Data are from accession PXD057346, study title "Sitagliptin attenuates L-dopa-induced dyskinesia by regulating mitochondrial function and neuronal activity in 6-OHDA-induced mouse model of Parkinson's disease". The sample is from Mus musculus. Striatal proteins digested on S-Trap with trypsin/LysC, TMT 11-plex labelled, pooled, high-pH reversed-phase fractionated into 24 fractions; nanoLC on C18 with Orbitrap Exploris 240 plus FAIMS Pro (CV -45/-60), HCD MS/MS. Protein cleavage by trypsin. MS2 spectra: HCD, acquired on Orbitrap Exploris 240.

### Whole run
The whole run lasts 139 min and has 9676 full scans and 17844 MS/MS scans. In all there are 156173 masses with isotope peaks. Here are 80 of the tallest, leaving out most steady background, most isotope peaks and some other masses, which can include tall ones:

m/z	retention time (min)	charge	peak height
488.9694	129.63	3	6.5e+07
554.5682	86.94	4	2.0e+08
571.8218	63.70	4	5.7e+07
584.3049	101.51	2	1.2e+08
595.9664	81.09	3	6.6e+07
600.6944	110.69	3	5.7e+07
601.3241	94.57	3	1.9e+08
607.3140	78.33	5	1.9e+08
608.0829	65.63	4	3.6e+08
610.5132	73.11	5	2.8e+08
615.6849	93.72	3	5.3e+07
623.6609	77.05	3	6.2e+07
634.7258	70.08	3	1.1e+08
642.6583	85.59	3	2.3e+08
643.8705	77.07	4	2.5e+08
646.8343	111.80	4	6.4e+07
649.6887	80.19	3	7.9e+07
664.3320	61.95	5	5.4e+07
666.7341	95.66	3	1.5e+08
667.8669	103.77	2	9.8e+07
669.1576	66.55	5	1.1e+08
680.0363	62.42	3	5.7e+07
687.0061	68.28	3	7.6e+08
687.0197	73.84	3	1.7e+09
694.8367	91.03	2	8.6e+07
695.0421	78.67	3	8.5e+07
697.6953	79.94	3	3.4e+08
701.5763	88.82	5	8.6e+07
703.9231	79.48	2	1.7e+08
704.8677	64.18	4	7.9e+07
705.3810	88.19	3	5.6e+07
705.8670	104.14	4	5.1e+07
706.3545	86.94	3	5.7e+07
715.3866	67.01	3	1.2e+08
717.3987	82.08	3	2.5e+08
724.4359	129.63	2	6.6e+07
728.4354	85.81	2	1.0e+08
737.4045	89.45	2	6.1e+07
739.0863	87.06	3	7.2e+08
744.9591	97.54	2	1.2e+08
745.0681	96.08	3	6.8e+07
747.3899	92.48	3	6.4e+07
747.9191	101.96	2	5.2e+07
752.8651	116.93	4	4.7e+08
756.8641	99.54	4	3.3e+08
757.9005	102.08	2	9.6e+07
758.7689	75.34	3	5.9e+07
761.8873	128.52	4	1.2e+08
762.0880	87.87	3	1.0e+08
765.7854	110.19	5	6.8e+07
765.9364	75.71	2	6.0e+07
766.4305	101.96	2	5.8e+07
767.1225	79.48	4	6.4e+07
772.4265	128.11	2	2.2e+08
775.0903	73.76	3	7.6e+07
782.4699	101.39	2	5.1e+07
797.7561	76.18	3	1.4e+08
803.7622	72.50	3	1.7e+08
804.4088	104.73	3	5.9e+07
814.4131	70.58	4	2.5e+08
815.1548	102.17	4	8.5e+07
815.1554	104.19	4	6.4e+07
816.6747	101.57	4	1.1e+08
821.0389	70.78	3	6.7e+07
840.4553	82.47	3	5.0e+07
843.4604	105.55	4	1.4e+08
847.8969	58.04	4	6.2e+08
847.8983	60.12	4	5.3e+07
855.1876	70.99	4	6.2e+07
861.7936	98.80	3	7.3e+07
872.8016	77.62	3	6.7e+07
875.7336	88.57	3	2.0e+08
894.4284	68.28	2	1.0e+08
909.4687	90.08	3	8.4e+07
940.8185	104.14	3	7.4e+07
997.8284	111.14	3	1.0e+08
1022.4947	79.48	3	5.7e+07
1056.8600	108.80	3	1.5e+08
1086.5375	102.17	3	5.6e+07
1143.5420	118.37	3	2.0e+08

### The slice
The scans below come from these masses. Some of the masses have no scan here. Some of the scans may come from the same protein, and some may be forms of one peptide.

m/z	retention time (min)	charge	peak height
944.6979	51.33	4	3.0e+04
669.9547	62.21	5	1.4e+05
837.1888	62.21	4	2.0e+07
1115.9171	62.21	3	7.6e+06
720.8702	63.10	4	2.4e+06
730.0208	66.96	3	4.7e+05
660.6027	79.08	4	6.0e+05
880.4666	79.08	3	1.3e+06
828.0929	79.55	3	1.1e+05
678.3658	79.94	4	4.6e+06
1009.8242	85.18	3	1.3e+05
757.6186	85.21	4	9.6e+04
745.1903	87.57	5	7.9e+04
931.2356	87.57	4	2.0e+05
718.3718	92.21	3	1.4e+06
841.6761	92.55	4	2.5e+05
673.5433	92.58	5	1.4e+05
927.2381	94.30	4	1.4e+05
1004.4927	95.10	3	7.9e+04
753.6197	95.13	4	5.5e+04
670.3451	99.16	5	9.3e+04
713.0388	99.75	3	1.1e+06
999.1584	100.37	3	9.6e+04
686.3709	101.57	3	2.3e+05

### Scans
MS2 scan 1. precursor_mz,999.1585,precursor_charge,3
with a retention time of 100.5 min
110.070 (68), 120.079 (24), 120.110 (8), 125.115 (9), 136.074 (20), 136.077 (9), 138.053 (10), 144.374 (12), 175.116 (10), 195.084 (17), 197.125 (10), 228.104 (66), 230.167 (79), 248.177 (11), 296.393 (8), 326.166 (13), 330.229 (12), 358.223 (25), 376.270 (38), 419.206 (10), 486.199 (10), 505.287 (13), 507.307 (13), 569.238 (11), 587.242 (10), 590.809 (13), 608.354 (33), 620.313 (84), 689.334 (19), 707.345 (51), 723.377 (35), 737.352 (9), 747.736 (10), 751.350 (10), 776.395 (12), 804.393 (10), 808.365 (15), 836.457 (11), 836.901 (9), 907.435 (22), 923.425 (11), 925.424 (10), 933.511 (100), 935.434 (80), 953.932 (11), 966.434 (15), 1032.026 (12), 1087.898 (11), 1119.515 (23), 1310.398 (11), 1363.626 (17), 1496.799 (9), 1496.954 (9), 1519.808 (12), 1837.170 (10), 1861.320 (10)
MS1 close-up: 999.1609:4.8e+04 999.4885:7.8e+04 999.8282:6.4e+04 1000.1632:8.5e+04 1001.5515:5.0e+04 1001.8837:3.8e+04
Identified fragments: 376.270 [y1 +K(+229.16)], 507.307 [y2 +M], 608.354 [y3 +T], 723.377 [y4 +D], 836.457 [y5 +L], 933.511 [y6 +P], 358.223 [b1 +(+229.16)-Q], 505.287 [b2 +F], 620.313 [b3 +D], 707.345 [b4 +S], 804.393 [b5 +P], 935.434 [b6 +M], 1119.515 [b8 +PS], 1363.626 [b10 +PF], 689.334 [b4-H2O], 966.434 [b16-H2O++], 330.229 [a1], 776.395 [a5], 907.435 [a6], 195.084 [HG internal], 326.166 [PLD internal], 110.070 [imm(H)], 120.079 [imm(F)], 230.167 [intact tag]
Proposed peptide: (+229.16)-QFDSPMPSPFHGGSFTLPLDTMK(+229.16)
Est. probability: 99%
Protein: Microtubule-associated protein 2 (Map2, P20357)

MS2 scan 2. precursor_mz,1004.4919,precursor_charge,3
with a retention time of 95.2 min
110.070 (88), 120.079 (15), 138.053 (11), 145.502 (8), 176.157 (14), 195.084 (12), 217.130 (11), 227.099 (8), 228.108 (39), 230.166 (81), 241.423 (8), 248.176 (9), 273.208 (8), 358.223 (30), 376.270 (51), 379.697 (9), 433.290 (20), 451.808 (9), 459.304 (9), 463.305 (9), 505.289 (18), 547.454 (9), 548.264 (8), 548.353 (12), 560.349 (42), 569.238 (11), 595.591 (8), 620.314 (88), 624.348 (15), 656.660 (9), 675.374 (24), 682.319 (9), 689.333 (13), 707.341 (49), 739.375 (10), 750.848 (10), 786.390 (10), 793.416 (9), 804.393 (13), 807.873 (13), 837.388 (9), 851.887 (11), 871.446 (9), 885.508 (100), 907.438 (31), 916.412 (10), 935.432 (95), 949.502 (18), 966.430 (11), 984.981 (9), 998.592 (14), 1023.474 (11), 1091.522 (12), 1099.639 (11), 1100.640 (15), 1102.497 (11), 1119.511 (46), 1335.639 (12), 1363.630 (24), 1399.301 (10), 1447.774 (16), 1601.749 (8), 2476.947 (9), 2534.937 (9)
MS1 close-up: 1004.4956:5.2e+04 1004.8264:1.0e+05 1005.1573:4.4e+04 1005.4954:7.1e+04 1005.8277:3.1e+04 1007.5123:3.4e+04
Relative to scan 1, the neutral mass is about 16.00 Da heavier. The peaks in common include that scan's b2, b3, b4, b5, b6, b8, b10 and y1. Moved by the same mass: that scan's y3 to 624.348, y4 to 739.375, y6 to 949.502.
Identified fragments: 376.270 [y1 +K(+229.16)], 624.348 [y3 +TM(+15.99)], 739.375 [y4 +D], 949.502 [y6 +PL], 358.223 [b1 +(+229.16)-Q], 505.289 [b2 +F], 620.314 [b3 +D], 707.341 [b4 +S], 804.393 [b5 +P], 935.432 [b6 +M], 1119.511 [b8 +PS], 1363.630 [b10 +PF], 750.848 [b11++ +H], 807.873 [b13++ +GG], 459.304 [y2-CH4SO], 560.349 [y3-CH4SO], 675.374 [y4-CH4SO], 885.508 [y6-CH4SO], 998.592 [y7-CH4SO], 1099.639 [y8-CH4SO], 1447.774 [y12-CH4SO], 689.333 [b4-H2O], 786.390 [b5-H2O], 1102.497 [b8-NH3], 916.412 [b15-NH3++], 966.430 [b16-H2O++], 1023.474 [b17-NH3++], 907.438 [a6], 1091.522 [a8], 1335.639 [a10], 110.070 [imm(H)], 120.079 [imm(F)], 230.166 [intact tag], 1100.640 [y8-CH4SO isotope]
Proposed peptide: (+229.16)-QFDSPMPSPFHGGSFTLPLDTM(+15.99)K(+229.16)
Est. probability: 99%
Protein: Microtubule-associated protein 2 (Map2, P20357)

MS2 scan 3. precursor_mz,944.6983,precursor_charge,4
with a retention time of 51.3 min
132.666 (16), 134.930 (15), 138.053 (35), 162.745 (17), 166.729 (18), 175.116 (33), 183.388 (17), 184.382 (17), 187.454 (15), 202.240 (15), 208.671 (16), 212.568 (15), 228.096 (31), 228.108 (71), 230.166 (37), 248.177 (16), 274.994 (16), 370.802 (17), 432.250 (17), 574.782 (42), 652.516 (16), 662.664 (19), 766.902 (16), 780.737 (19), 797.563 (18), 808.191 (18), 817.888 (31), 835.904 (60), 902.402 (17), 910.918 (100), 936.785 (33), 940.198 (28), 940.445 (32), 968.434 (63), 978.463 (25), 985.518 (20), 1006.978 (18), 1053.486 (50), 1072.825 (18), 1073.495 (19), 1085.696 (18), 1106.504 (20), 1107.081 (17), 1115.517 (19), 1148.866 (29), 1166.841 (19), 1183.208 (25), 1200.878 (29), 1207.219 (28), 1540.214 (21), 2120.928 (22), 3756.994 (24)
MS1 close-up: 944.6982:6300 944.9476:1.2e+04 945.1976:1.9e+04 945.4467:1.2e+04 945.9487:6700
Identified fragments: 175.116 [y1 +R], 432.250 [y4 +VSA], 817.888 [y15++], 910.918 [y17++ +GE], 1053.486 [y20++ +GIN(+0.98)], 936.785 [y24+++], 968.434 [b7], 835.904 [b11++], 978.463 [b14++ +GIN(+0.98)], 1006.978 [b15++ +G], 1115.517 [b27+++], 902.402 [y17-NH3++], 940.198 [precursor-H2O++++], 940.445 [precursor-NH3++++], 230.166 [intact tag]
Proposed peptide: (+229.16)-SQGTYSDTK(+229.16)EN(+0.98)GIN(+0.98)GELTSADRETAEEVSAR
Est. probability: 55%
Protein: Microtubule-associated protein 2 (Map2, P20357), if the peptide is right

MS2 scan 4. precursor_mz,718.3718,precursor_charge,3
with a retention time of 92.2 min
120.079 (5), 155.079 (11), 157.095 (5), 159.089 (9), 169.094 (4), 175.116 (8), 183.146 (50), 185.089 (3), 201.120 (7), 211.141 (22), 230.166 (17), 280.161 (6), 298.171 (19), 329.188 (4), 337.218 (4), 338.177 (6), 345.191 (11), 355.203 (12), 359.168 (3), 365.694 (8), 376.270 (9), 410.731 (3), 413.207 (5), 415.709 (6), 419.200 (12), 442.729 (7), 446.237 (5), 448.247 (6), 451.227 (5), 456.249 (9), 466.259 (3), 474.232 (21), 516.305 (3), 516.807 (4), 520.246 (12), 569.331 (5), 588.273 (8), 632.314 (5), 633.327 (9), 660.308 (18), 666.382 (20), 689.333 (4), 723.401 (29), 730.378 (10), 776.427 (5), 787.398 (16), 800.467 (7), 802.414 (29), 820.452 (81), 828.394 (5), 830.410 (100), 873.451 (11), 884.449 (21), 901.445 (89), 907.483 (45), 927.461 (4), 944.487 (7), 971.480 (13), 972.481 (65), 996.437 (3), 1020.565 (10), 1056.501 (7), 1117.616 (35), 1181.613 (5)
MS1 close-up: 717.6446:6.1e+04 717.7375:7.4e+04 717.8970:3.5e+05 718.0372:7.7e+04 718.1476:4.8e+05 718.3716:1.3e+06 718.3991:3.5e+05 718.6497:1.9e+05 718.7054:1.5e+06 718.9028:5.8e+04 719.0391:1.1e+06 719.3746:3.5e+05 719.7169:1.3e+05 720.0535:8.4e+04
Identified fragments: 175.116 [y1 +R], 419.200 [y3 +PM(+15.99)], 520.246 [y4 +T], 633.327 [y5 +L], 730.378 [y6 +P], 365.694 [y6++], 787.398 [y7 +G], 884.449 [y8 +P], 442.729 [y8++], 971.480 [y9 +S], 1181.613 [y11 +PI], 345.191 [b1 +(+229.16)-D], 474.232 [b2 +E], 660.308 [b3 +W], 830.410 [b5 +GL], 901.445 [b6 +A], 972.481 [b7 +A], 355.203 [y3-CH4SO], 456.249 [y4-CH4SO], 569.331 [y5-CH4SO], 666.382 [y6-CH4SO], 723.401 [y7-CH4SO], 820.452 [y8-CH4SO], 410.731 [y8-CH4SO++], 907.483 [y9-CH4SO], 1020.565 [y10-CH4SO], 1117.616 [y11-CH4SO], 446.237 [a2], 632.314 [a3], 802.414 [a5], 873.451 [a6], 944.487 [a7], 155.079 [PG internal], 157.095 [SP-CO internal], 169.094 [AP internal], 183.146 [PI-CO internal], 185.089 [SP internal], 201.120 [IS internal], 211.141 [PI internal], 280.161 [PIS-H2O internal], 298.171 [PIS internal], 466.259 [PGPLT internal], 159.089 [imm(W)], 230.166 [intact tag]
Proposed peptide: (+229.16)-DEWGLAAPISPGPLTPM(+15.99)R
Est. probability: 99%
Protein: Microtubule-associated protein 2 (Map2, P20357)

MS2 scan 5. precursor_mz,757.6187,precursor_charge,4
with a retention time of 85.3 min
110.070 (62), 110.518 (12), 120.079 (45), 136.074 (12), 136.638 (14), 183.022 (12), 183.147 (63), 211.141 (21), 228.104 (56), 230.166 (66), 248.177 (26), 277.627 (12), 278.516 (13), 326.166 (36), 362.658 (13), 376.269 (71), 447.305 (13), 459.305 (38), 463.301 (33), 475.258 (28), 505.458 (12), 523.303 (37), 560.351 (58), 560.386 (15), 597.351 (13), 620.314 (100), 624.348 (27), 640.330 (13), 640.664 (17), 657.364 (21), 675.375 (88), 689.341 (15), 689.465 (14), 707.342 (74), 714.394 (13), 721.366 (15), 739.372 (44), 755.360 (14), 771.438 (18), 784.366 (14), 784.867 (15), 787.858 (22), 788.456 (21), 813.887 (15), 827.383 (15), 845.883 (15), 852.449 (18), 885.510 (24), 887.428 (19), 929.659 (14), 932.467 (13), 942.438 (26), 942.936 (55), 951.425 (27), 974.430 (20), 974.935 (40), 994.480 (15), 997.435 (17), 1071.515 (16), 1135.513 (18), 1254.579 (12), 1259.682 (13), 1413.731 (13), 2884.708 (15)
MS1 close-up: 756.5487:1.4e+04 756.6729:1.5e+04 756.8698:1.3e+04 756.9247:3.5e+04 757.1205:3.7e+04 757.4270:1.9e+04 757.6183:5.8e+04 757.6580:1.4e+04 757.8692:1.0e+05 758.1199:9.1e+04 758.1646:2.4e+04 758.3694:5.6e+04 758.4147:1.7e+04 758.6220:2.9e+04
Relative to scan 2, the neutral mass is about 15.99 Da heavier. The peaks in common include that scan's b3, b4, y1, y3 and y4. Moved by the same mass: that scan's b6 to 951.425, b8 to 1135.513.
Identified fragments: 376.269 [y1 +K(+229.16)], 523.303 [y2 +M(+15.99)], 624.348 [y3 +T], 739.372 [y4 +D], 852.449 [y5 +L], 475.258 [y6++ +P], 620.314 [b3 +(+229.16)-QFD], 707.342 [b4 +S], 951.425 [b6 +PM(+15.99)], 1135.513 [b8 +PS], 459.305 [y2-CH4SO], 560.351 [y3-CH4SO], 675.375 [y4-CH4SO], 721.366 [y4-H2O], 788.456 [y5-CH4SO], 885.510 [y6-CH4SO], 689.341 [b4-H2O], 887.428 [b6-CH4SO], 1071.515 [b8-CH4SO], 974.430 [b16-H2O++], 326.166 [PLD internal], 110.070 [imm(H)], 120.079 [imm(F)], 230.166 [intact tag], 974.935 [b16-H2O++ isotope]
Proposed peptide: (+229.16)-QFDSPM(+15.99)PSPFHGGSFTLPLDTM(+15.99)K(+229.16)
Est. probability: 90%
Protein: Microtubule-associated protein 2 (Map2, P20357)

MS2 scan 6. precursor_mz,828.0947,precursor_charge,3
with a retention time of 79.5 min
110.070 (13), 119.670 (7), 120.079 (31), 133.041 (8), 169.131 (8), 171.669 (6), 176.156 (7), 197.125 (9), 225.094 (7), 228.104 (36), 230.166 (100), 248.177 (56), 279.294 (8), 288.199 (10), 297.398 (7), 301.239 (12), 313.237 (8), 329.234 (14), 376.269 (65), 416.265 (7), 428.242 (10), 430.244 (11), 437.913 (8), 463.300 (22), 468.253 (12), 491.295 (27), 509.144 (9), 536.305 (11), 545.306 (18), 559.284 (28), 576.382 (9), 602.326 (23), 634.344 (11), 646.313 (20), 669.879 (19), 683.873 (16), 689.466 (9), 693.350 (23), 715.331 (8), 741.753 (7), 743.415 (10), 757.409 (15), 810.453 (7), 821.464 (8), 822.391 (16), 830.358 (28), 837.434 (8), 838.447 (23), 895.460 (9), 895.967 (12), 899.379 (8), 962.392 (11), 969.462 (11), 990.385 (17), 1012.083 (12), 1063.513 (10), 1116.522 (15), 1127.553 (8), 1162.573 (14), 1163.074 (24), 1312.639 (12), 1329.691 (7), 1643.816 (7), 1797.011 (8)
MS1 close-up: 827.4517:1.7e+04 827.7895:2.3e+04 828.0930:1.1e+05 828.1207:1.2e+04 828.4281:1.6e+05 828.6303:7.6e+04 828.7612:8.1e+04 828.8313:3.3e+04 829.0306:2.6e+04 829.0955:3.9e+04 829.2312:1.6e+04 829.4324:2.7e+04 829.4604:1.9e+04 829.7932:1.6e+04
Identified fragments: 376.269 [y1 +K(+229.16)], 491.295 [y2 +D], 693.350 [y4 +SD], 822.391 [y5 +Q(+0.98)], 969.462 [y6 +F], 1116.522 [y7 +F], 1312.639 [y9 +PV], 329.234 [b1 +(+229.16)-V], 416.265 [b2 +S], 545.306 [b3 +E], 602.326 [b4 +G], 428.242 [b6++ +PR], 634.344 [b10++], 683.873 [b11++ +V], 757.409 [b12++ +F], 895.460 [b14++ +FQ(+0.98)], 838.447 [b6-NH3], 468.253 [b7-NH3++], 301.239 [a1], 120.079 [imm(F)], 230.166 [intact tag], 895.967 [b14++ isotope]
Proposed peptide: (+229.16)-VSEGPRPFAPVFFQ(+0.98)SDDK(+229.16)
Est. probability: 99%
Protein: Microtubule-associated protein 2 (Map2, P20357)

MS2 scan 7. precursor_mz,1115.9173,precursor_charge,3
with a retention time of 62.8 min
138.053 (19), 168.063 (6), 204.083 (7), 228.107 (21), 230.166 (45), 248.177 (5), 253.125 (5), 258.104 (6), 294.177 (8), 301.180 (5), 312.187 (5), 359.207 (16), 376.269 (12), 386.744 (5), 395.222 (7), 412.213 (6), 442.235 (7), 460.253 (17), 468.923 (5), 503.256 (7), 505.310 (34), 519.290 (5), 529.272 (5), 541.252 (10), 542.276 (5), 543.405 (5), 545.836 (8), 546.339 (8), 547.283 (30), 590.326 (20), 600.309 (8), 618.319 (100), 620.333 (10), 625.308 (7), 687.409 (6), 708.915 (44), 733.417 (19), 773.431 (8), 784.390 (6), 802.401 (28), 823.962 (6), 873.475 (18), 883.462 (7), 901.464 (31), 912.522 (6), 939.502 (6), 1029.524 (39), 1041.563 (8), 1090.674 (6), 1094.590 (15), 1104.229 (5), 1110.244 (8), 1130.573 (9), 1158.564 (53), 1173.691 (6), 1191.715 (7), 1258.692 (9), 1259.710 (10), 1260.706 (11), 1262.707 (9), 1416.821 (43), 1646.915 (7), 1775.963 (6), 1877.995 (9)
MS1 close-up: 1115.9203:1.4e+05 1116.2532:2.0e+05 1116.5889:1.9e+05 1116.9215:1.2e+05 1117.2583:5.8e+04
Identified fragments: 376.269 [y1 +K(+229.16)], 505.310 [y2 +E], 620.333 [y3 +D], 733.417 [y4 +L], 1090.674 [y5 +K(+229.16)], 545.836 [y5++], 1191.715 [y6 +T], 1416.821 [y8 +PQ], 708.915 [y8++], 773.431 [y9++ +E], 1646.915 [y10 +T], 823.962 [y10++], 1775.963 [y11 +E], 1094.590 [y15++], 359.207 [b1 +(+229.16)-E], 460.253 [b2 +T], 547.283 [b3 +S], 618.319 [b4 +A], 802.401 [b6 +PS], 901.464 [b7 +V], 1029.524 [b8 +Q], 1158.564 [b9 +E], 529.272 [b3-H2O], 600.309 [b4-H2O], 784.390 [b6-H2O], 883.462 [b7-H2O], 519.290 [a3], 590.326 [a4], 873.475 [a7], 1130.573 [a9], 1110.244 [precursor-NH3+++], 258.104 [QE internal], 294.177 [PTL-H2O internal], 312.187 [PTL internal], 412.213 [PSVQ internal], 541.252 [PSVQE internal], 542.276 [PTLTE internal], 687.409 [TK(+229.16)LD internal], 912.522 [PQTK(+229.16)LD internal], 230.166 [intact tag], 546.339 [y5++ isotope]
Proposed peptide: (+229.16)-ETSAPSVQEPTLTETEPQTK(+229.16)LDEK(+229.16)
Est. probability: 99%
Protein: Microtubule-associated protein 2 (Map2, P20357)

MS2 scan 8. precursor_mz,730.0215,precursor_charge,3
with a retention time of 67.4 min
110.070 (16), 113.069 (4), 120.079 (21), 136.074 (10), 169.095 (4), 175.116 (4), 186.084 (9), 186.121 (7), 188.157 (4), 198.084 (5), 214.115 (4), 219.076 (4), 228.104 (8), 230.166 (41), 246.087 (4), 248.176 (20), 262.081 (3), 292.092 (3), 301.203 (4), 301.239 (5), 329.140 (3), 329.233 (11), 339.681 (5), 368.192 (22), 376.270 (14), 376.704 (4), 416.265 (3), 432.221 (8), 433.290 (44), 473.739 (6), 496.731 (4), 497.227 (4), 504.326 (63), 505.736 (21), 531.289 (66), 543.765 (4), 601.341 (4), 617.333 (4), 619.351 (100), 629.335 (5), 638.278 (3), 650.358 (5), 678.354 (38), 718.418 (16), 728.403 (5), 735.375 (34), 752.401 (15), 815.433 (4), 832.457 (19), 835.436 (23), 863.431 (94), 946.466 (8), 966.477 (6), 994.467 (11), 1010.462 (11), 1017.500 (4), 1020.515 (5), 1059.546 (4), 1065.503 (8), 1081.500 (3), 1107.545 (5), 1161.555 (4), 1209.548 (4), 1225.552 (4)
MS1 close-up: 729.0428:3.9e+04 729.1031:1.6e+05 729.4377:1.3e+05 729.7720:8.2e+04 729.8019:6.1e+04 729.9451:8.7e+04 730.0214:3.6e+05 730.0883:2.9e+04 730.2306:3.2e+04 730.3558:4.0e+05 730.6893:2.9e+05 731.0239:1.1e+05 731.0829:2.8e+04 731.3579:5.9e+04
Identified fragments: 376.270 [y1 +K(+229.16)], 433.290 [y2 +G], 504.326 [y3 +A], 619.351 [y4 +D], 718.418 [y5 +V], 832.457 [y6 +N], 1020.515 [y8 +GM], 1107.545 [y9 +S], 329.233 [b1 +(+229.16)-V], 416.265 [b2 +S], 531.289 [b3 +D], 678.354 [b4 +F], 735.375 [b5 +G], 863.431 [b6 +Q], 1010.462 [b7 +M(+15.99)], 1081.500 [b8 +A], 1225.552 [b10 +SG], 601.341 [y4-H2O], 815.433 [y6-NH3], 946.466 [y7-NH3], 473.739 [y7-NH3++], 1161.555 [y10-NH3], 1017.500 [b8-CH4SO], 301.239 [a1], 650.358 [a4], 835.436 [a6], 186.084 [GQ internal], 186.121 [NV-CO internal], 214.115 [NV internal], 219.076 [M(+15.99)A internal], 246.087 [MN internal], 329.140 [NVD internal], 120.079 [imm(F)], 230.166 [intact tag]
Proposed peptide: (+229.16)-VSDFGQM(+15.99)ASGMNVDAGK(+229.16)
Est. probability: 99%
Protein: Microtubule-associated protein 2 (Map2, P20357)

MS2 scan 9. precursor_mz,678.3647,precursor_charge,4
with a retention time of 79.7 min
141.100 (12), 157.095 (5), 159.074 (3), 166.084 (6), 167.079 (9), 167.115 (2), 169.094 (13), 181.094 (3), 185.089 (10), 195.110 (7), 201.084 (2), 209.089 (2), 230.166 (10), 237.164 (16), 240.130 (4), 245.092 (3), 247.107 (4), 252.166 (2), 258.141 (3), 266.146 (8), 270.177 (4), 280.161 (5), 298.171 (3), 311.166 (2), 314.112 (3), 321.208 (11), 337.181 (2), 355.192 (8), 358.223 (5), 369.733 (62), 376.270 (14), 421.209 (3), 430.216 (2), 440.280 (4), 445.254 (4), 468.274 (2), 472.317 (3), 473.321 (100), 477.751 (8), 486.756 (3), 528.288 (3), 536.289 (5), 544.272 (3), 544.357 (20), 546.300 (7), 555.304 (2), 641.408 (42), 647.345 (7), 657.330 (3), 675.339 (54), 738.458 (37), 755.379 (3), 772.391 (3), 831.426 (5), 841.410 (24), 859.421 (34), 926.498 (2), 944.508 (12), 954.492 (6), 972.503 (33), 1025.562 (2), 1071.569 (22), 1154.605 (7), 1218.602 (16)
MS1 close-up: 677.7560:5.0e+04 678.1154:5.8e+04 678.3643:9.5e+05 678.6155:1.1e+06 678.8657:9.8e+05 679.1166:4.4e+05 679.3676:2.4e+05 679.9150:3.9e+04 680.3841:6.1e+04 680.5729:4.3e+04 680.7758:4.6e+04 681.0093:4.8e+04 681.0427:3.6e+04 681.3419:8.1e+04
Identified fragments: 376.270 [y1 +K(+229.16)], 473.321 [y2 +P], 237.164 [y2++], 544.357 [y3 +A], 641.408 [y4 +P], 321.208 [y4++], 738.458 [y5 +P], 369.733 [y5++], 1025.562 [y8 +SAE], 358.223 [b1 +(+229.16)-Q], 445.254 [b2 +S], 546.300 [b3 +T], 675.339 [b4 +E], 772.391 [b5 +P], 859.421 [b6 +S], 972.503 [b7 +I], 1071.569 [b8 +V], 1218.602 [b9 +M(+15.99)], 528.288 [b3-H2O], 657.330 [b4-H2O], 841.410 [b6-H2O], 954.492 [b7-H2O], 1154.605 [b9-CH4SO], 647.345 [a4], 831.426 [a6], 944.508 [a7], 141.100 [PA-CO internal], 157.095 [PS-CO internal], 159.074 [SA internal], 167.079 [PS-H2O internal], 167.115 [PP-CO internal], 169.094 [PA internal], 185.089 [PS internal], 195.110 [PP internal], 201.084 [AE internal], 240.130 [SIG-H2O internal], 245.092 [M(+15.99)P internal], 247.107 [VM(+15.99) internal], 258.141 [SIG internal], 266.146 [PPA internal], 280.161 [PSI-H2O internal], 298.171 [PSI internal], 355.192 [PSIG internal], 468.274 [PSIGL internal], 544.272 [PSIVM(+15.99) internal], 555.304 [PSIGLS internal], 230.166 [intact tag]
Proposed peptide: (+229.16)-QSTEPSIVM(+15.99)PSIGLSAEPPAPK(+229.16)
Est. probability: 99%
Protein: Microtubule-associated protein 2 (Map2, P20357)

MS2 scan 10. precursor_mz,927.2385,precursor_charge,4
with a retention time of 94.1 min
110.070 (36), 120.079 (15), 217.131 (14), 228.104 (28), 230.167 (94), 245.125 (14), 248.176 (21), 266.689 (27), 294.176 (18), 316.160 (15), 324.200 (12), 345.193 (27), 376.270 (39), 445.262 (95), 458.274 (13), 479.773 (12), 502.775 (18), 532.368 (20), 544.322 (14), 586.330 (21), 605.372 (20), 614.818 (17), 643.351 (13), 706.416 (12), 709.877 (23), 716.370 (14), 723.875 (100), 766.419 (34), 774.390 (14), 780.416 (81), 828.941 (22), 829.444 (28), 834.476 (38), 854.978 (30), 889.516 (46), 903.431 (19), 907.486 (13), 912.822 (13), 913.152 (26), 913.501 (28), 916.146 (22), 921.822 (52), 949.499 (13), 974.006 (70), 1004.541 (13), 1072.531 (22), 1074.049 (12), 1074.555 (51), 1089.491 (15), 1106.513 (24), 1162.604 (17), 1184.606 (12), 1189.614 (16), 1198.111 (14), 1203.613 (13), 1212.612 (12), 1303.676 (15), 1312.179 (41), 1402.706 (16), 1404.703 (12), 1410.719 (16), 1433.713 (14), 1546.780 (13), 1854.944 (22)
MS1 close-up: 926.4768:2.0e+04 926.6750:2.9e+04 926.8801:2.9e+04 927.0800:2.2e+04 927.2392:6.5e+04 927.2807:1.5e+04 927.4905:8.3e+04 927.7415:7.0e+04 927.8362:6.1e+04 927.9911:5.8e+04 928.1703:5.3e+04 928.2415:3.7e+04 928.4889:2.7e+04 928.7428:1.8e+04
Identified fragments: 376.270 [y1 +K(+229.16)], 532.368 [y2 +R], 266.689 [y2++], 324.200 [y3++ +D], 889.516 [y5 +LE], 445.262 [y5++], 1004.541 [y6 +N(+0.98)], 502.775 [y6++], 1162.604 [y8 +GT], 1410.719 [y10 +TF], 1074.049 [y17++], 716.370 [y17+++], 345.193 [b1 +(+229.16)-D], 458.274 [b2 +L], 586.330 [b3 +Q], 643.351 [b4 +G], 774.390 [b5 +M], 903.431 [b6 +E], 1089.491 [b8 +GE], 723.875 [b9++ +K(+229.16)], 780.416 [b10++ +L], 828.941 [b11++ +P], 294.176 [PPV internal], 316.160 [PFA internal], 544.322 [GEK(+229.16) internal], 120.079 [imm(F)], 230.167 [intact tag], 829.444 [b11++ isotope]
Proposed peptide: (+229.16)-DLQGMEGEK(+229.16)LPPVPFAQTFGTN(+0.98)LEDRK(+229.16)
Est. probability: 99%
Protein: Microtubule-associated protein 2 (Map2, P20357)

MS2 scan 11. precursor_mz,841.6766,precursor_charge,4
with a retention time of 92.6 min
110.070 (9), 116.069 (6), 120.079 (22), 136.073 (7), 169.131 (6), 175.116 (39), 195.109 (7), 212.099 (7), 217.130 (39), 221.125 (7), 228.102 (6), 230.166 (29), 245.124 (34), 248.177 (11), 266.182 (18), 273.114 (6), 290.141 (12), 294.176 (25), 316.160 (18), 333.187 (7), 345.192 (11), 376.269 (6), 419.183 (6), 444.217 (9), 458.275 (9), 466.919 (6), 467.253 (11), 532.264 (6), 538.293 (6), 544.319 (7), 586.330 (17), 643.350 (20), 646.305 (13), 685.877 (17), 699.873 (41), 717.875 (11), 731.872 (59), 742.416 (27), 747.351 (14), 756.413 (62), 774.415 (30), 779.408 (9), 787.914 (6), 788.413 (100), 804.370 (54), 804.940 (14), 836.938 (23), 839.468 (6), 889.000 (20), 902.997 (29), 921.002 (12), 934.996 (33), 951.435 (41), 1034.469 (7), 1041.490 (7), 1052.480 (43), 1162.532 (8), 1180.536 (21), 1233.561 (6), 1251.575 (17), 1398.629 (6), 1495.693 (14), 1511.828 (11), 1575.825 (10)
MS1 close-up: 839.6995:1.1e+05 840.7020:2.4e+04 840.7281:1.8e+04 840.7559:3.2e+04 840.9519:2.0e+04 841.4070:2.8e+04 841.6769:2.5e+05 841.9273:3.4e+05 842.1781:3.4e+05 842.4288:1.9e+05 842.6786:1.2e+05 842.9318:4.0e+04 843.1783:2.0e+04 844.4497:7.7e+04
Relative to scan 10, this peptide measures about 342.25 Da lighter. Recurring here: scan 10's b1, b2, b3 and b4.
Identified fragments: 175.116 [y1 +R], 290.141 [y2 +D], 419.183 [y3 +E], 532.264 [y4 +L], 646.305 [y5 +N], 747.351 [y6 +T], 804.370 [y7 +G], 951.435 [y8 +F], 1052.480 [y9 +T], 1180.536 [y10 +Q], 1251.575 [y11 +A], 1398.629 [y12 +F], 1495.693 [y13 +P], 345.192 [b1 +(+229.16)-D], 458.275 [b2 +L], 586.330 [b3 +Q], 643.350 [b4 +G], 731.872 [b9++], 1575.825 [b10 +L], 788.413 [b10++], 836.938 [b11++ +P], 934.996 [b13++ +PV], 273.114 [y2-NH3], 1034.469 [y9-H2O], 1162.532 [y10-H2O], 1233.561 [y11-H2O], 1041.490 [b8-CH4SO], 1511.828 [b10-CH4SO], 779.408 [b10-H2O++], 195.109 [PP internal], 217.130 [PF-CO internal], 245.124 [PF internal], 294.176 [PPV internal], 316.160 [PFA internal], 444.217 [PFAQ internal], 538.293 [PPVPF internal], 544.319 [GEK(+229.16) internal], 120.079 [imm(F)], 230.166 [intact tag]
Proposed peptide: (+229.16)-DLQGM(+15.99)EGEK(+229.16)LPPVPFAQTFGTNLEDR
Est. probability: 99%
Protein: Microtubule-associated protein 2 (Map2, P20357)

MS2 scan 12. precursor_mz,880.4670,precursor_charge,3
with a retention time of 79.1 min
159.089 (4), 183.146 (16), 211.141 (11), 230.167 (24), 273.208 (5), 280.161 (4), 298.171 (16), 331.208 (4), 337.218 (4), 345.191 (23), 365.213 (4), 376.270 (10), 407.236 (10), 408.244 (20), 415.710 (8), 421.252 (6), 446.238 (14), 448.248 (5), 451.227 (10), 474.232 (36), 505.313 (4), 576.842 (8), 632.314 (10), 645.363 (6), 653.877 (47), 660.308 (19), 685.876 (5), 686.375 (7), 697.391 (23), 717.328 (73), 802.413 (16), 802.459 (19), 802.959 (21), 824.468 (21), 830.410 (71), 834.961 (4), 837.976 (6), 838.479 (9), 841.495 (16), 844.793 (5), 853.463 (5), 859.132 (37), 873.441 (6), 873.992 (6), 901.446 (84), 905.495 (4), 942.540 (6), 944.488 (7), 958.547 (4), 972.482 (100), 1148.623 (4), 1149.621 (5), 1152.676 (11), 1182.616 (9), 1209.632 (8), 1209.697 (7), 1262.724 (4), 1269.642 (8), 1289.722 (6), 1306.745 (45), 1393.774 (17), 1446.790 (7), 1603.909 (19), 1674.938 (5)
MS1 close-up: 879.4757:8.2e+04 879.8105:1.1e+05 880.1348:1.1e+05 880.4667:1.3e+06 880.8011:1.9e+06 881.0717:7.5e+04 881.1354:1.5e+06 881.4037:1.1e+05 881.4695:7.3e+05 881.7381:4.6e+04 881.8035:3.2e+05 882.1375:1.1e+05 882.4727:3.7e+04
Against scan 4, this peptide measures about 486.29 Da heavier. Recurring here: that scan's b1, b2, b3, b5, b6 and b7. Moved by the same mass, divided by the ion's charge: that scan's y3 to 905.495 (y5 here), y8++ to 685.876 (y10++ here).
Identified fragments: 376.270 [y1 +K(+229.16)], 505.313 [y2 +E], 331.208 [y3++ +R], 905.495 [y5 +PM(+15.99)], 685.876 [y10++], 345.191 [b1 +(+229.16)-D], 474.232 [b2 +E], 660.308 [b3 +W], 717.328 [b4 +G], 830.410 [b5 +L], 901.446 [b6 +A], 972.482 [b7 +A], 1182.616 [b9 +PI], 1269.642 [b10 +S], 841.495 [y5-CH4SO], 942.540 [y6-CH4SO], 1152.676 [y8-CH4SO], 1209.697 [y9-CH4SO], 1306.745 [y10-CH4SO], 653.877 [y10-CH4SO++], 1393.774 [y11-CH4SO], 1603.909 [y13-CH4SO], 1674.938 [y14-CH4SO], 446.238 [a2], 632.314 [a3], 802.413 [a5], 944.488 [a7], 859.132 [precursor-CH4SO+++], 183.146 [PI-CO internal], 211.141 [PI internal], 280.161 [PIS-H2O internal], 298.171 [PIS internal], 365.213 [PGPL internal], 159.089 [imm(W)], 230.167 [intact tag], 686.375 [y10++ isotope]
Proposed peptide: (+229.16)-DEWGLAAPISPGPLTPM(+15.99)REK(+229.16)
Est. probability: 99%
Protein: Microtubule-associated protein 2 (Map2, P20357)

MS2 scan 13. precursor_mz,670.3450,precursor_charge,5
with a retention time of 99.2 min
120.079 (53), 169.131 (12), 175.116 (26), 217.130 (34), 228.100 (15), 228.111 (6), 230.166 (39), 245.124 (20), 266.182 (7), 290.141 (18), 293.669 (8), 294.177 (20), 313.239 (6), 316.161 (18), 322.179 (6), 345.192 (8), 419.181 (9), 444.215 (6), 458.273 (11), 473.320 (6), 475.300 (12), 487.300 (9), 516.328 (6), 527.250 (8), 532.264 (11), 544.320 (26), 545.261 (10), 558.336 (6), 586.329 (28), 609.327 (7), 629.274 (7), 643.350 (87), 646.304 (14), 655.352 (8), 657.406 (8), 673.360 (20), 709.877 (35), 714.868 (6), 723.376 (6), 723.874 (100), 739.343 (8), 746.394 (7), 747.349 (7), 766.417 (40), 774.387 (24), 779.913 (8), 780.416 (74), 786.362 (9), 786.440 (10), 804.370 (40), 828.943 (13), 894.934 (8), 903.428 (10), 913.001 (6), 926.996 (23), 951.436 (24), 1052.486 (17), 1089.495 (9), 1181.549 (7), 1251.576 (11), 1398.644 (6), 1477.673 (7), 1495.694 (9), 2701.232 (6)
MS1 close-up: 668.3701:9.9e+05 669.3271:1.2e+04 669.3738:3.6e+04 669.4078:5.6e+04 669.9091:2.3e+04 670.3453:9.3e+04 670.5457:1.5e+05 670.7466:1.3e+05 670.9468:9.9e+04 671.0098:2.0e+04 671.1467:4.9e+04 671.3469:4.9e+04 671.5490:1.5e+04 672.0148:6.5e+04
Compared with scan 11, this peptide measures about 15.99 Da lighter. Shared peaks include scan 11's y5, y6, y7, y8, y9, y11, y12 and y13. Moved by the same mass, divided by the ion's charge: scan 11's b9++ to 723.874, b10++ to 780.416, b11++ to 828.943, b13++ to 926.996.
Identified fragments: 175.116 [y1 +R], 290.141 [y2 +D], 419.181 [y3 +E], 532.264 [y4 +L], 646.304 [y5 +N], 747.349 [y6 +T], 804.370 [y7 +G], 951.436 [y8 +F], 1052.486 [y9 +T], 1251.576 [y11 +AQ], 1398.644 [y12 +F], 1495.694 [y13 +P], 894.934 [y16++ +PPV], 345.192 [b1 +(+229.16)-D], 458.273 [b2 +L], 586.329 [b3 +Q], 643.350 [b4 +G], 774.387 [b5 +M], 903.428 [b6 +E], 1089.495 [b8 +GE], 723.874 [b9++ +K(+229.16)], 780.416 [b10++ +L], 828.943 [b11++ +P], 926.996 [b13++ +PV], 629.274 [y5-NH3], 786.362 [y7-H2O], 1477.673 [y13-H2O], 739.343 [y13-H2O++], 714.868 [b9-H2O++], 558.336 [a3], 746.394 [a5], 217.130 [PF-CO internal], 245.124 [PF internal], 294.177 [PPV internal], 316.161 [PFA internal], 444.215 [PFAQ internal], 487.300 [EK(+229.16) internal], 544.320 [GEK(+229.16) internal], 545.261 [PFAQT internal], 609.327 [PPVPFA internal], 657.406 [GEK(+229.16)L internal], 673.360 [EGEK(+229.16) internal], 120.079 [imm(F)], 230.166 [intact tag]
Proposed peptide: (+229.16)-DLQGMEGEK(+229.16)LPPVPFAQTFGTNLEDR
Est. probability: 99%
Protein: Microtubule-associated protein 2 (Map2, P20357)

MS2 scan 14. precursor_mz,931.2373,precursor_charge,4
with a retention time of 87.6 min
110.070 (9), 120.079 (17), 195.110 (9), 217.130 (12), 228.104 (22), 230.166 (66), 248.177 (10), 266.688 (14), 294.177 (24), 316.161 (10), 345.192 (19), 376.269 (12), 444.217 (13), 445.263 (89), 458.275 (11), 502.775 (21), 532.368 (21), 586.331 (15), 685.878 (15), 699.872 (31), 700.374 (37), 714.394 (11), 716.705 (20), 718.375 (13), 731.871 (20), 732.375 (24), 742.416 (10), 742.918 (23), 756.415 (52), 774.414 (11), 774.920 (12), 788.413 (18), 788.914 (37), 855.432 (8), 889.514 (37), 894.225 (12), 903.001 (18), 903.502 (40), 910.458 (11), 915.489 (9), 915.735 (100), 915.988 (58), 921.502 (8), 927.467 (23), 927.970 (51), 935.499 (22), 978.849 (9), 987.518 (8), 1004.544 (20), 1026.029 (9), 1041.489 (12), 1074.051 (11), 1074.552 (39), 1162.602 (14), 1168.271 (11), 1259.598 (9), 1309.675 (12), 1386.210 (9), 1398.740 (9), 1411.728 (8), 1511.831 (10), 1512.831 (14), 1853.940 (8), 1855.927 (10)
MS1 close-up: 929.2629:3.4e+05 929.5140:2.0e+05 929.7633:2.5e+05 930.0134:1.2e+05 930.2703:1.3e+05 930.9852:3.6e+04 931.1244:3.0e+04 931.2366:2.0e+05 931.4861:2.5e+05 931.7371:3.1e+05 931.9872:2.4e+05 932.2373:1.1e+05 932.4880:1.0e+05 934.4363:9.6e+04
Compared with scan 10, this peptide measures about 16.00 Da heavier. The peaks in common include that scan's y2, y2++, y5, y5++, y6, y6++, y8 and y17++. Shifted by that mass, divided by the ion's charge: scan 10's b9++ to 731.871, b10++ to 788.413.
Identified fragments: 376.269 [y1 +K(+229.16)], 532.368 [y2 +R], 266.688 [y2++], 889.514 [y5 +LED], 445.263 [y5++], 1004.544 [y6 +N(+0.98)], 502.775 [y6++], 1162.602 [y8 +GT], 1309.675 [y9 +F], 1853.940 [y14], 927.467 [y14++], 1074.051 [y17++ +PPV], 345.192 [b1 +(+229.16)-D], 458.275 [b2 +L], 586.331 [b3 +Q], 731.871 [b9++], 788.413 [b10++ +L], 987.518 [y6-NH3], 855.432 [b6-CH4SO], 1041.489 [b8-CH4SO], 1398.740 [b9-CH4SO], 1511.831 [b10-CH4SO], 294.177 [PPV internal], 316.161 [PFA internal], 444.217 [PFAQ internal], 120.079 [imm(F)], 230.166 [intact tag], 732.375 [b9++ isotope], 1512.831 [b10-CH4SO isotope]
Proposed peptide: (+229.16)-DLQGM(+15.99)EGEK(+229.16)LPPVPFAQTFGTN(+0.98)LEDRK(+229.16)
Est. probability: 90%
Protein: Microtubule-associated protein 2 (Map2, P20357)

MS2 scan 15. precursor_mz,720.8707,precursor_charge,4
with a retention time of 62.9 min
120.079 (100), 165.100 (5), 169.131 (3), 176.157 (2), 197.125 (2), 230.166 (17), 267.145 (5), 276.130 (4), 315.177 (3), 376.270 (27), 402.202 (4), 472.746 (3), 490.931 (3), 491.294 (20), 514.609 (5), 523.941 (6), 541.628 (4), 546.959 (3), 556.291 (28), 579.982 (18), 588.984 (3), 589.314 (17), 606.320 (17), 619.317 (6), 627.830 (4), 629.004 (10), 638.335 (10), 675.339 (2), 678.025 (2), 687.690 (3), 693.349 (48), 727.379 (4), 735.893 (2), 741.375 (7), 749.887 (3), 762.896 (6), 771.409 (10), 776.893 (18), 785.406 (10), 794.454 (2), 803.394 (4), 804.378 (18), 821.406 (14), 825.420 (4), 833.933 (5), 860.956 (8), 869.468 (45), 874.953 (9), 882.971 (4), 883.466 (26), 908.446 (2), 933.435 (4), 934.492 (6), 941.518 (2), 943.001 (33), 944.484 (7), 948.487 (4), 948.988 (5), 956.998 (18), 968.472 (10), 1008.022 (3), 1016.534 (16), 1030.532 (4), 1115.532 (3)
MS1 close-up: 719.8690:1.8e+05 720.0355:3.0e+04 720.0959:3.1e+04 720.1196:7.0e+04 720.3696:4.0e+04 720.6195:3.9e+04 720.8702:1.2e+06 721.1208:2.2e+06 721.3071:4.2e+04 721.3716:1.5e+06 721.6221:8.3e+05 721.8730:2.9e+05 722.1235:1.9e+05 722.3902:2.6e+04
Compared with scan 6, the neutral mass is about 398.19 Da heavier. The peaks in common include that scan's y1, y2 and y4.
Identified fragments: 376.270 [y1 +K(+229.16)], 491.294 [y2 +D], 606.320 [y3 +D], 693.349 [y4 +S], 821.406 [y5 +Q], 968.472 [y6 +F], 1115.532 [y7 +F], 315.177 [b3++ +(+229.16)-NER], 944.484 [b6 +VSE], 472.746 [b6++], 627.830 [b9++ +GPR], 749.887 [b11++ +PF], 785.406 [b12++ +A], 523.941 [b12+++], 833.933 [b13++ +P], 556.291 [b13+++], 883.466 [b14++ +V], 589.314 [b14+++], 956.998 [b15++ +F], 638.335 [b15+++], 1030.532 [b16++ +F], 675.339 [y4-H2O], 803.394 [y5-H2O], 804.378 [y5-NH3], 402.202 [y5-H2O++], 619.317 [b9-NH3++], 741.375 [b11-NH3++], 776.893 [b12-NH3++], 825.420 [b13-NH3++], 874.953 [b14-NH3++], 948.487 [b15-NH3++], 169.131 [PV-CO internal], 197.125 [PV internal], 276.130 [FQ internal], 120.079 [imm(F)], 230.166 [intact tag], 948.988 [b15-NH3++ isotope]
Proposed peptide: (+229.16)-NERVSEGPRPFAPVFFQSDDK(+229.16)
Est. probability: 99%
Protein: Microtubule-associated protein 2 (Map2, P20357)

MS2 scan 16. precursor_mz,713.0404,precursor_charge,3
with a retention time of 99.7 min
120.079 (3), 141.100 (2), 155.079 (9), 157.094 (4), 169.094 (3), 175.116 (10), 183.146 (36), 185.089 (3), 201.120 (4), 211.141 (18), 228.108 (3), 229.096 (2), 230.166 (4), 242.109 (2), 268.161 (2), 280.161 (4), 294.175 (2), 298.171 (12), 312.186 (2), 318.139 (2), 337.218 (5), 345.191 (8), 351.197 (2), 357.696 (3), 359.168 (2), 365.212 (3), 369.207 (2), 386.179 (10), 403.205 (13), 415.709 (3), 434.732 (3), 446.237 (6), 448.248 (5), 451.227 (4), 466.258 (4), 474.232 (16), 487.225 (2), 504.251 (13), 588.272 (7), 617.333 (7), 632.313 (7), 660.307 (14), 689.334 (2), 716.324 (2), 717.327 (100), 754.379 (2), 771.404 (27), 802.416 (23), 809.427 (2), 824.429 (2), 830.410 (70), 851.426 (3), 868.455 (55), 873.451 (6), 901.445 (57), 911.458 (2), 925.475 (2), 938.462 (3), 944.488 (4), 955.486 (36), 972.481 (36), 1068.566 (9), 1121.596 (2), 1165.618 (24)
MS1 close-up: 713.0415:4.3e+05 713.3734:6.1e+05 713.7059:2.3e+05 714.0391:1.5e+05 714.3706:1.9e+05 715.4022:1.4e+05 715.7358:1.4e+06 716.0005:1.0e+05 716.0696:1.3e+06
Compared with scan 4, this peptide measures about 15.99 Da lighter. Shared peaks include scan 4's b1, b2, b3, b5, b6, b7 and y1. Shifted by that mass, divided by the ion's charge: scan 4's y3 to 403.205, y4 to 504.251, y5 to 617.333, y6++ to 357.696, y7 to 771.404.
Identified fragments: 175.116 [y1 +R], 403.205 [y3 +PM], 504.251 [y4 +T], 617.333 [y5 +L], 357.696 [y6++ +P], 771.404 [y7 +G], 868.455 [y8 +P], 434.732 [y8++], 955.486 [y9 +S], 1068.566 [y10 +I], 1165.618 [y11 +P], 345.191 [b1 +(+229.16)-D], 474.232 [b2 +E], 660.307 [b3 +W], 717.327 [b4 +G], 830.410 [b5 +L], 901.445 [b6 +A], 972.481 [b7 +A], 386.179 [y3-NH3], 487.225 [y4-NH3], 754.379 [y7-NH3], 851.426 [y8-NH3], 938.462 [y9-NH3], 446.237 [a2], 632.313 [a3], 689.334 [a4], 802.416 [a5], 873.451 [a6], 944.488 [a7], 141.100 [AP-CO internal], 155.079 [PG internal], 157.094 [SP-CO internal], 169.094 [AP internal], 183.146 [PI-CO internal], 185.089 [SP internal], 201.120 [IS internal], 211.141 [PI internal], 229.096 [PM internal], 242.109 [SPG internal], 268.161 [GPL internal], 280.161 [PIS-H2O internal], 294.175 [PLT-H2O internal], 298.171 [PIS internal], 312.186 [PLT internal], 365.212 [PGPL internal], 369.207 [APIS internal], 466.258 [PGPLT internal], 230.166 [intact tag]
Proposed peptide: (+229.16)-DEWGLAAPISPGPLTPMR
Est. probability: 99%
Protein: Microtubule-associated protein 2 (Map2, P20357)

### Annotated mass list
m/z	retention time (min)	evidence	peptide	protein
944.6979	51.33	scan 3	(+229.16)-SQGTYSDTK(+229.16)EN(+0.98)GIN(+0.98)GELTSADRETAEEVSAR (uncertain)	Map2, if the peptide is right
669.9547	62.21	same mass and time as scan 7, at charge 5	(+229.16)-ETSAPSVQEPTLTETEPQTK(+229.16)LDEK(+229.16)	Map2
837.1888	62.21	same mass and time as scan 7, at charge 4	(+229.16)-ETSAPSVQEPTLTETEPQTK(+229.16)LDEK(+229.16)	Map2
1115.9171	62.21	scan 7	(+229.16)-ETSAPSVQEPTLTETEPQTK(+229.16)LDEK(+229.16)	Map2
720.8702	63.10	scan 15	(+229.16)-NERVSEGPRPFAPVFFQSDDK(+229.16)	Map2
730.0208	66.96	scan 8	(+229.16)-VSDFGQM(+15.99)ASGMNVDAGK(+229.16)	Map2
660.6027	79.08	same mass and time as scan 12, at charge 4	(+229.16)-DEWGLAAPISPGPLTPM(+15.99)REK(+229.16)	Map2
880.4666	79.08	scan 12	(+229.16)-DEWGLAAPISPGPLTPM(+15.99)REK(+229.16)	Map2
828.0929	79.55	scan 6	(+229.16)-VSEGPRPFAPVFFQ(+0.98)SDDK(+229.16)	Map2
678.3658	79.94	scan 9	(+229.16)-QSTEPSIVM(+15.99)PSIGLSAEPPAPK(+229.16)	Map2
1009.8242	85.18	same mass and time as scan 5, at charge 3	(+229.16)-QFDSPM(+15.99)PSPFHGGSFTLPLDTM(+15.99)K(+229.16)	Map2
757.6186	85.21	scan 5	(+229.16)-QFDSPM(+15.99)PSPFHGGSFTLPLDTM(+15.99)K(+229.16)	Map2
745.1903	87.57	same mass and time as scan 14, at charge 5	(+229.16)-DLQGM(+15.99)EGEK(+229.16)LPPVPFAQTFGTN(+0.98)LEDRK(+229.16)	Map2
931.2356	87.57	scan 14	(+229.16)-DLQGM(+15.99)EGEK(+229.16)LPPVPFAQTFGTN(+0.98)LEDRK(+229.16)	Map2
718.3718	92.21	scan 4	(+229.16)-DEWGLAAPISPGPLTPM(+15.99)R	Map2
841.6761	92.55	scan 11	(+229.16)-DLQGM(+15.99)EGEK(+229.16)LPPVPFAQTFGTNLEDR	Map2
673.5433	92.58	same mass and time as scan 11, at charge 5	(+229.16)-DLQGM(+15.99)EGEK(+229.16)LPPVPFAQTFGTNLEDR	Map2
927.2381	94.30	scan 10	(+229.16)-DLQGMEGEK(+229.16)LPPVPFAQTFGTN(+0.98)LEDRK(+229.16)	Map2
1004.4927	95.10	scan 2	(+229.16)-QFDSPMPSPFHGGSFTLPLDTM(+15.99)K(+229.16)	Map2
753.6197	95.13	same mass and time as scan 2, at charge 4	(+229.16)-QFDSPMPSPFHGGSFTLPLDTM(+15.99)K(+229.16)	Map2
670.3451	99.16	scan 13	(+229.16)-DLQGMEGEK(+229.16)LPPVPFAQTFGTNLEDR	Map2
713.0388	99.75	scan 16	(+229.16)-DEWGLAAPISPGPLTPMR	Map2
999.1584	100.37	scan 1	(+229.16)-QFDSPMPSPFHGGSFTLPLDTMK(+229.16)	Map2
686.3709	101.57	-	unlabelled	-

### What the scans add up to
- Scans 1, 2, 4, 5, 6, 7, 8, 9, 10, 11, 12, 13, 14, 15 and 16: 10 peptides of Microtubule-associated protein 2 (Map2, P20357). These scans cover residues 210-258, 274-293, 306-349, 420-443 and 1056-1072 of its 1828 residues. Scan 3 may belong here too.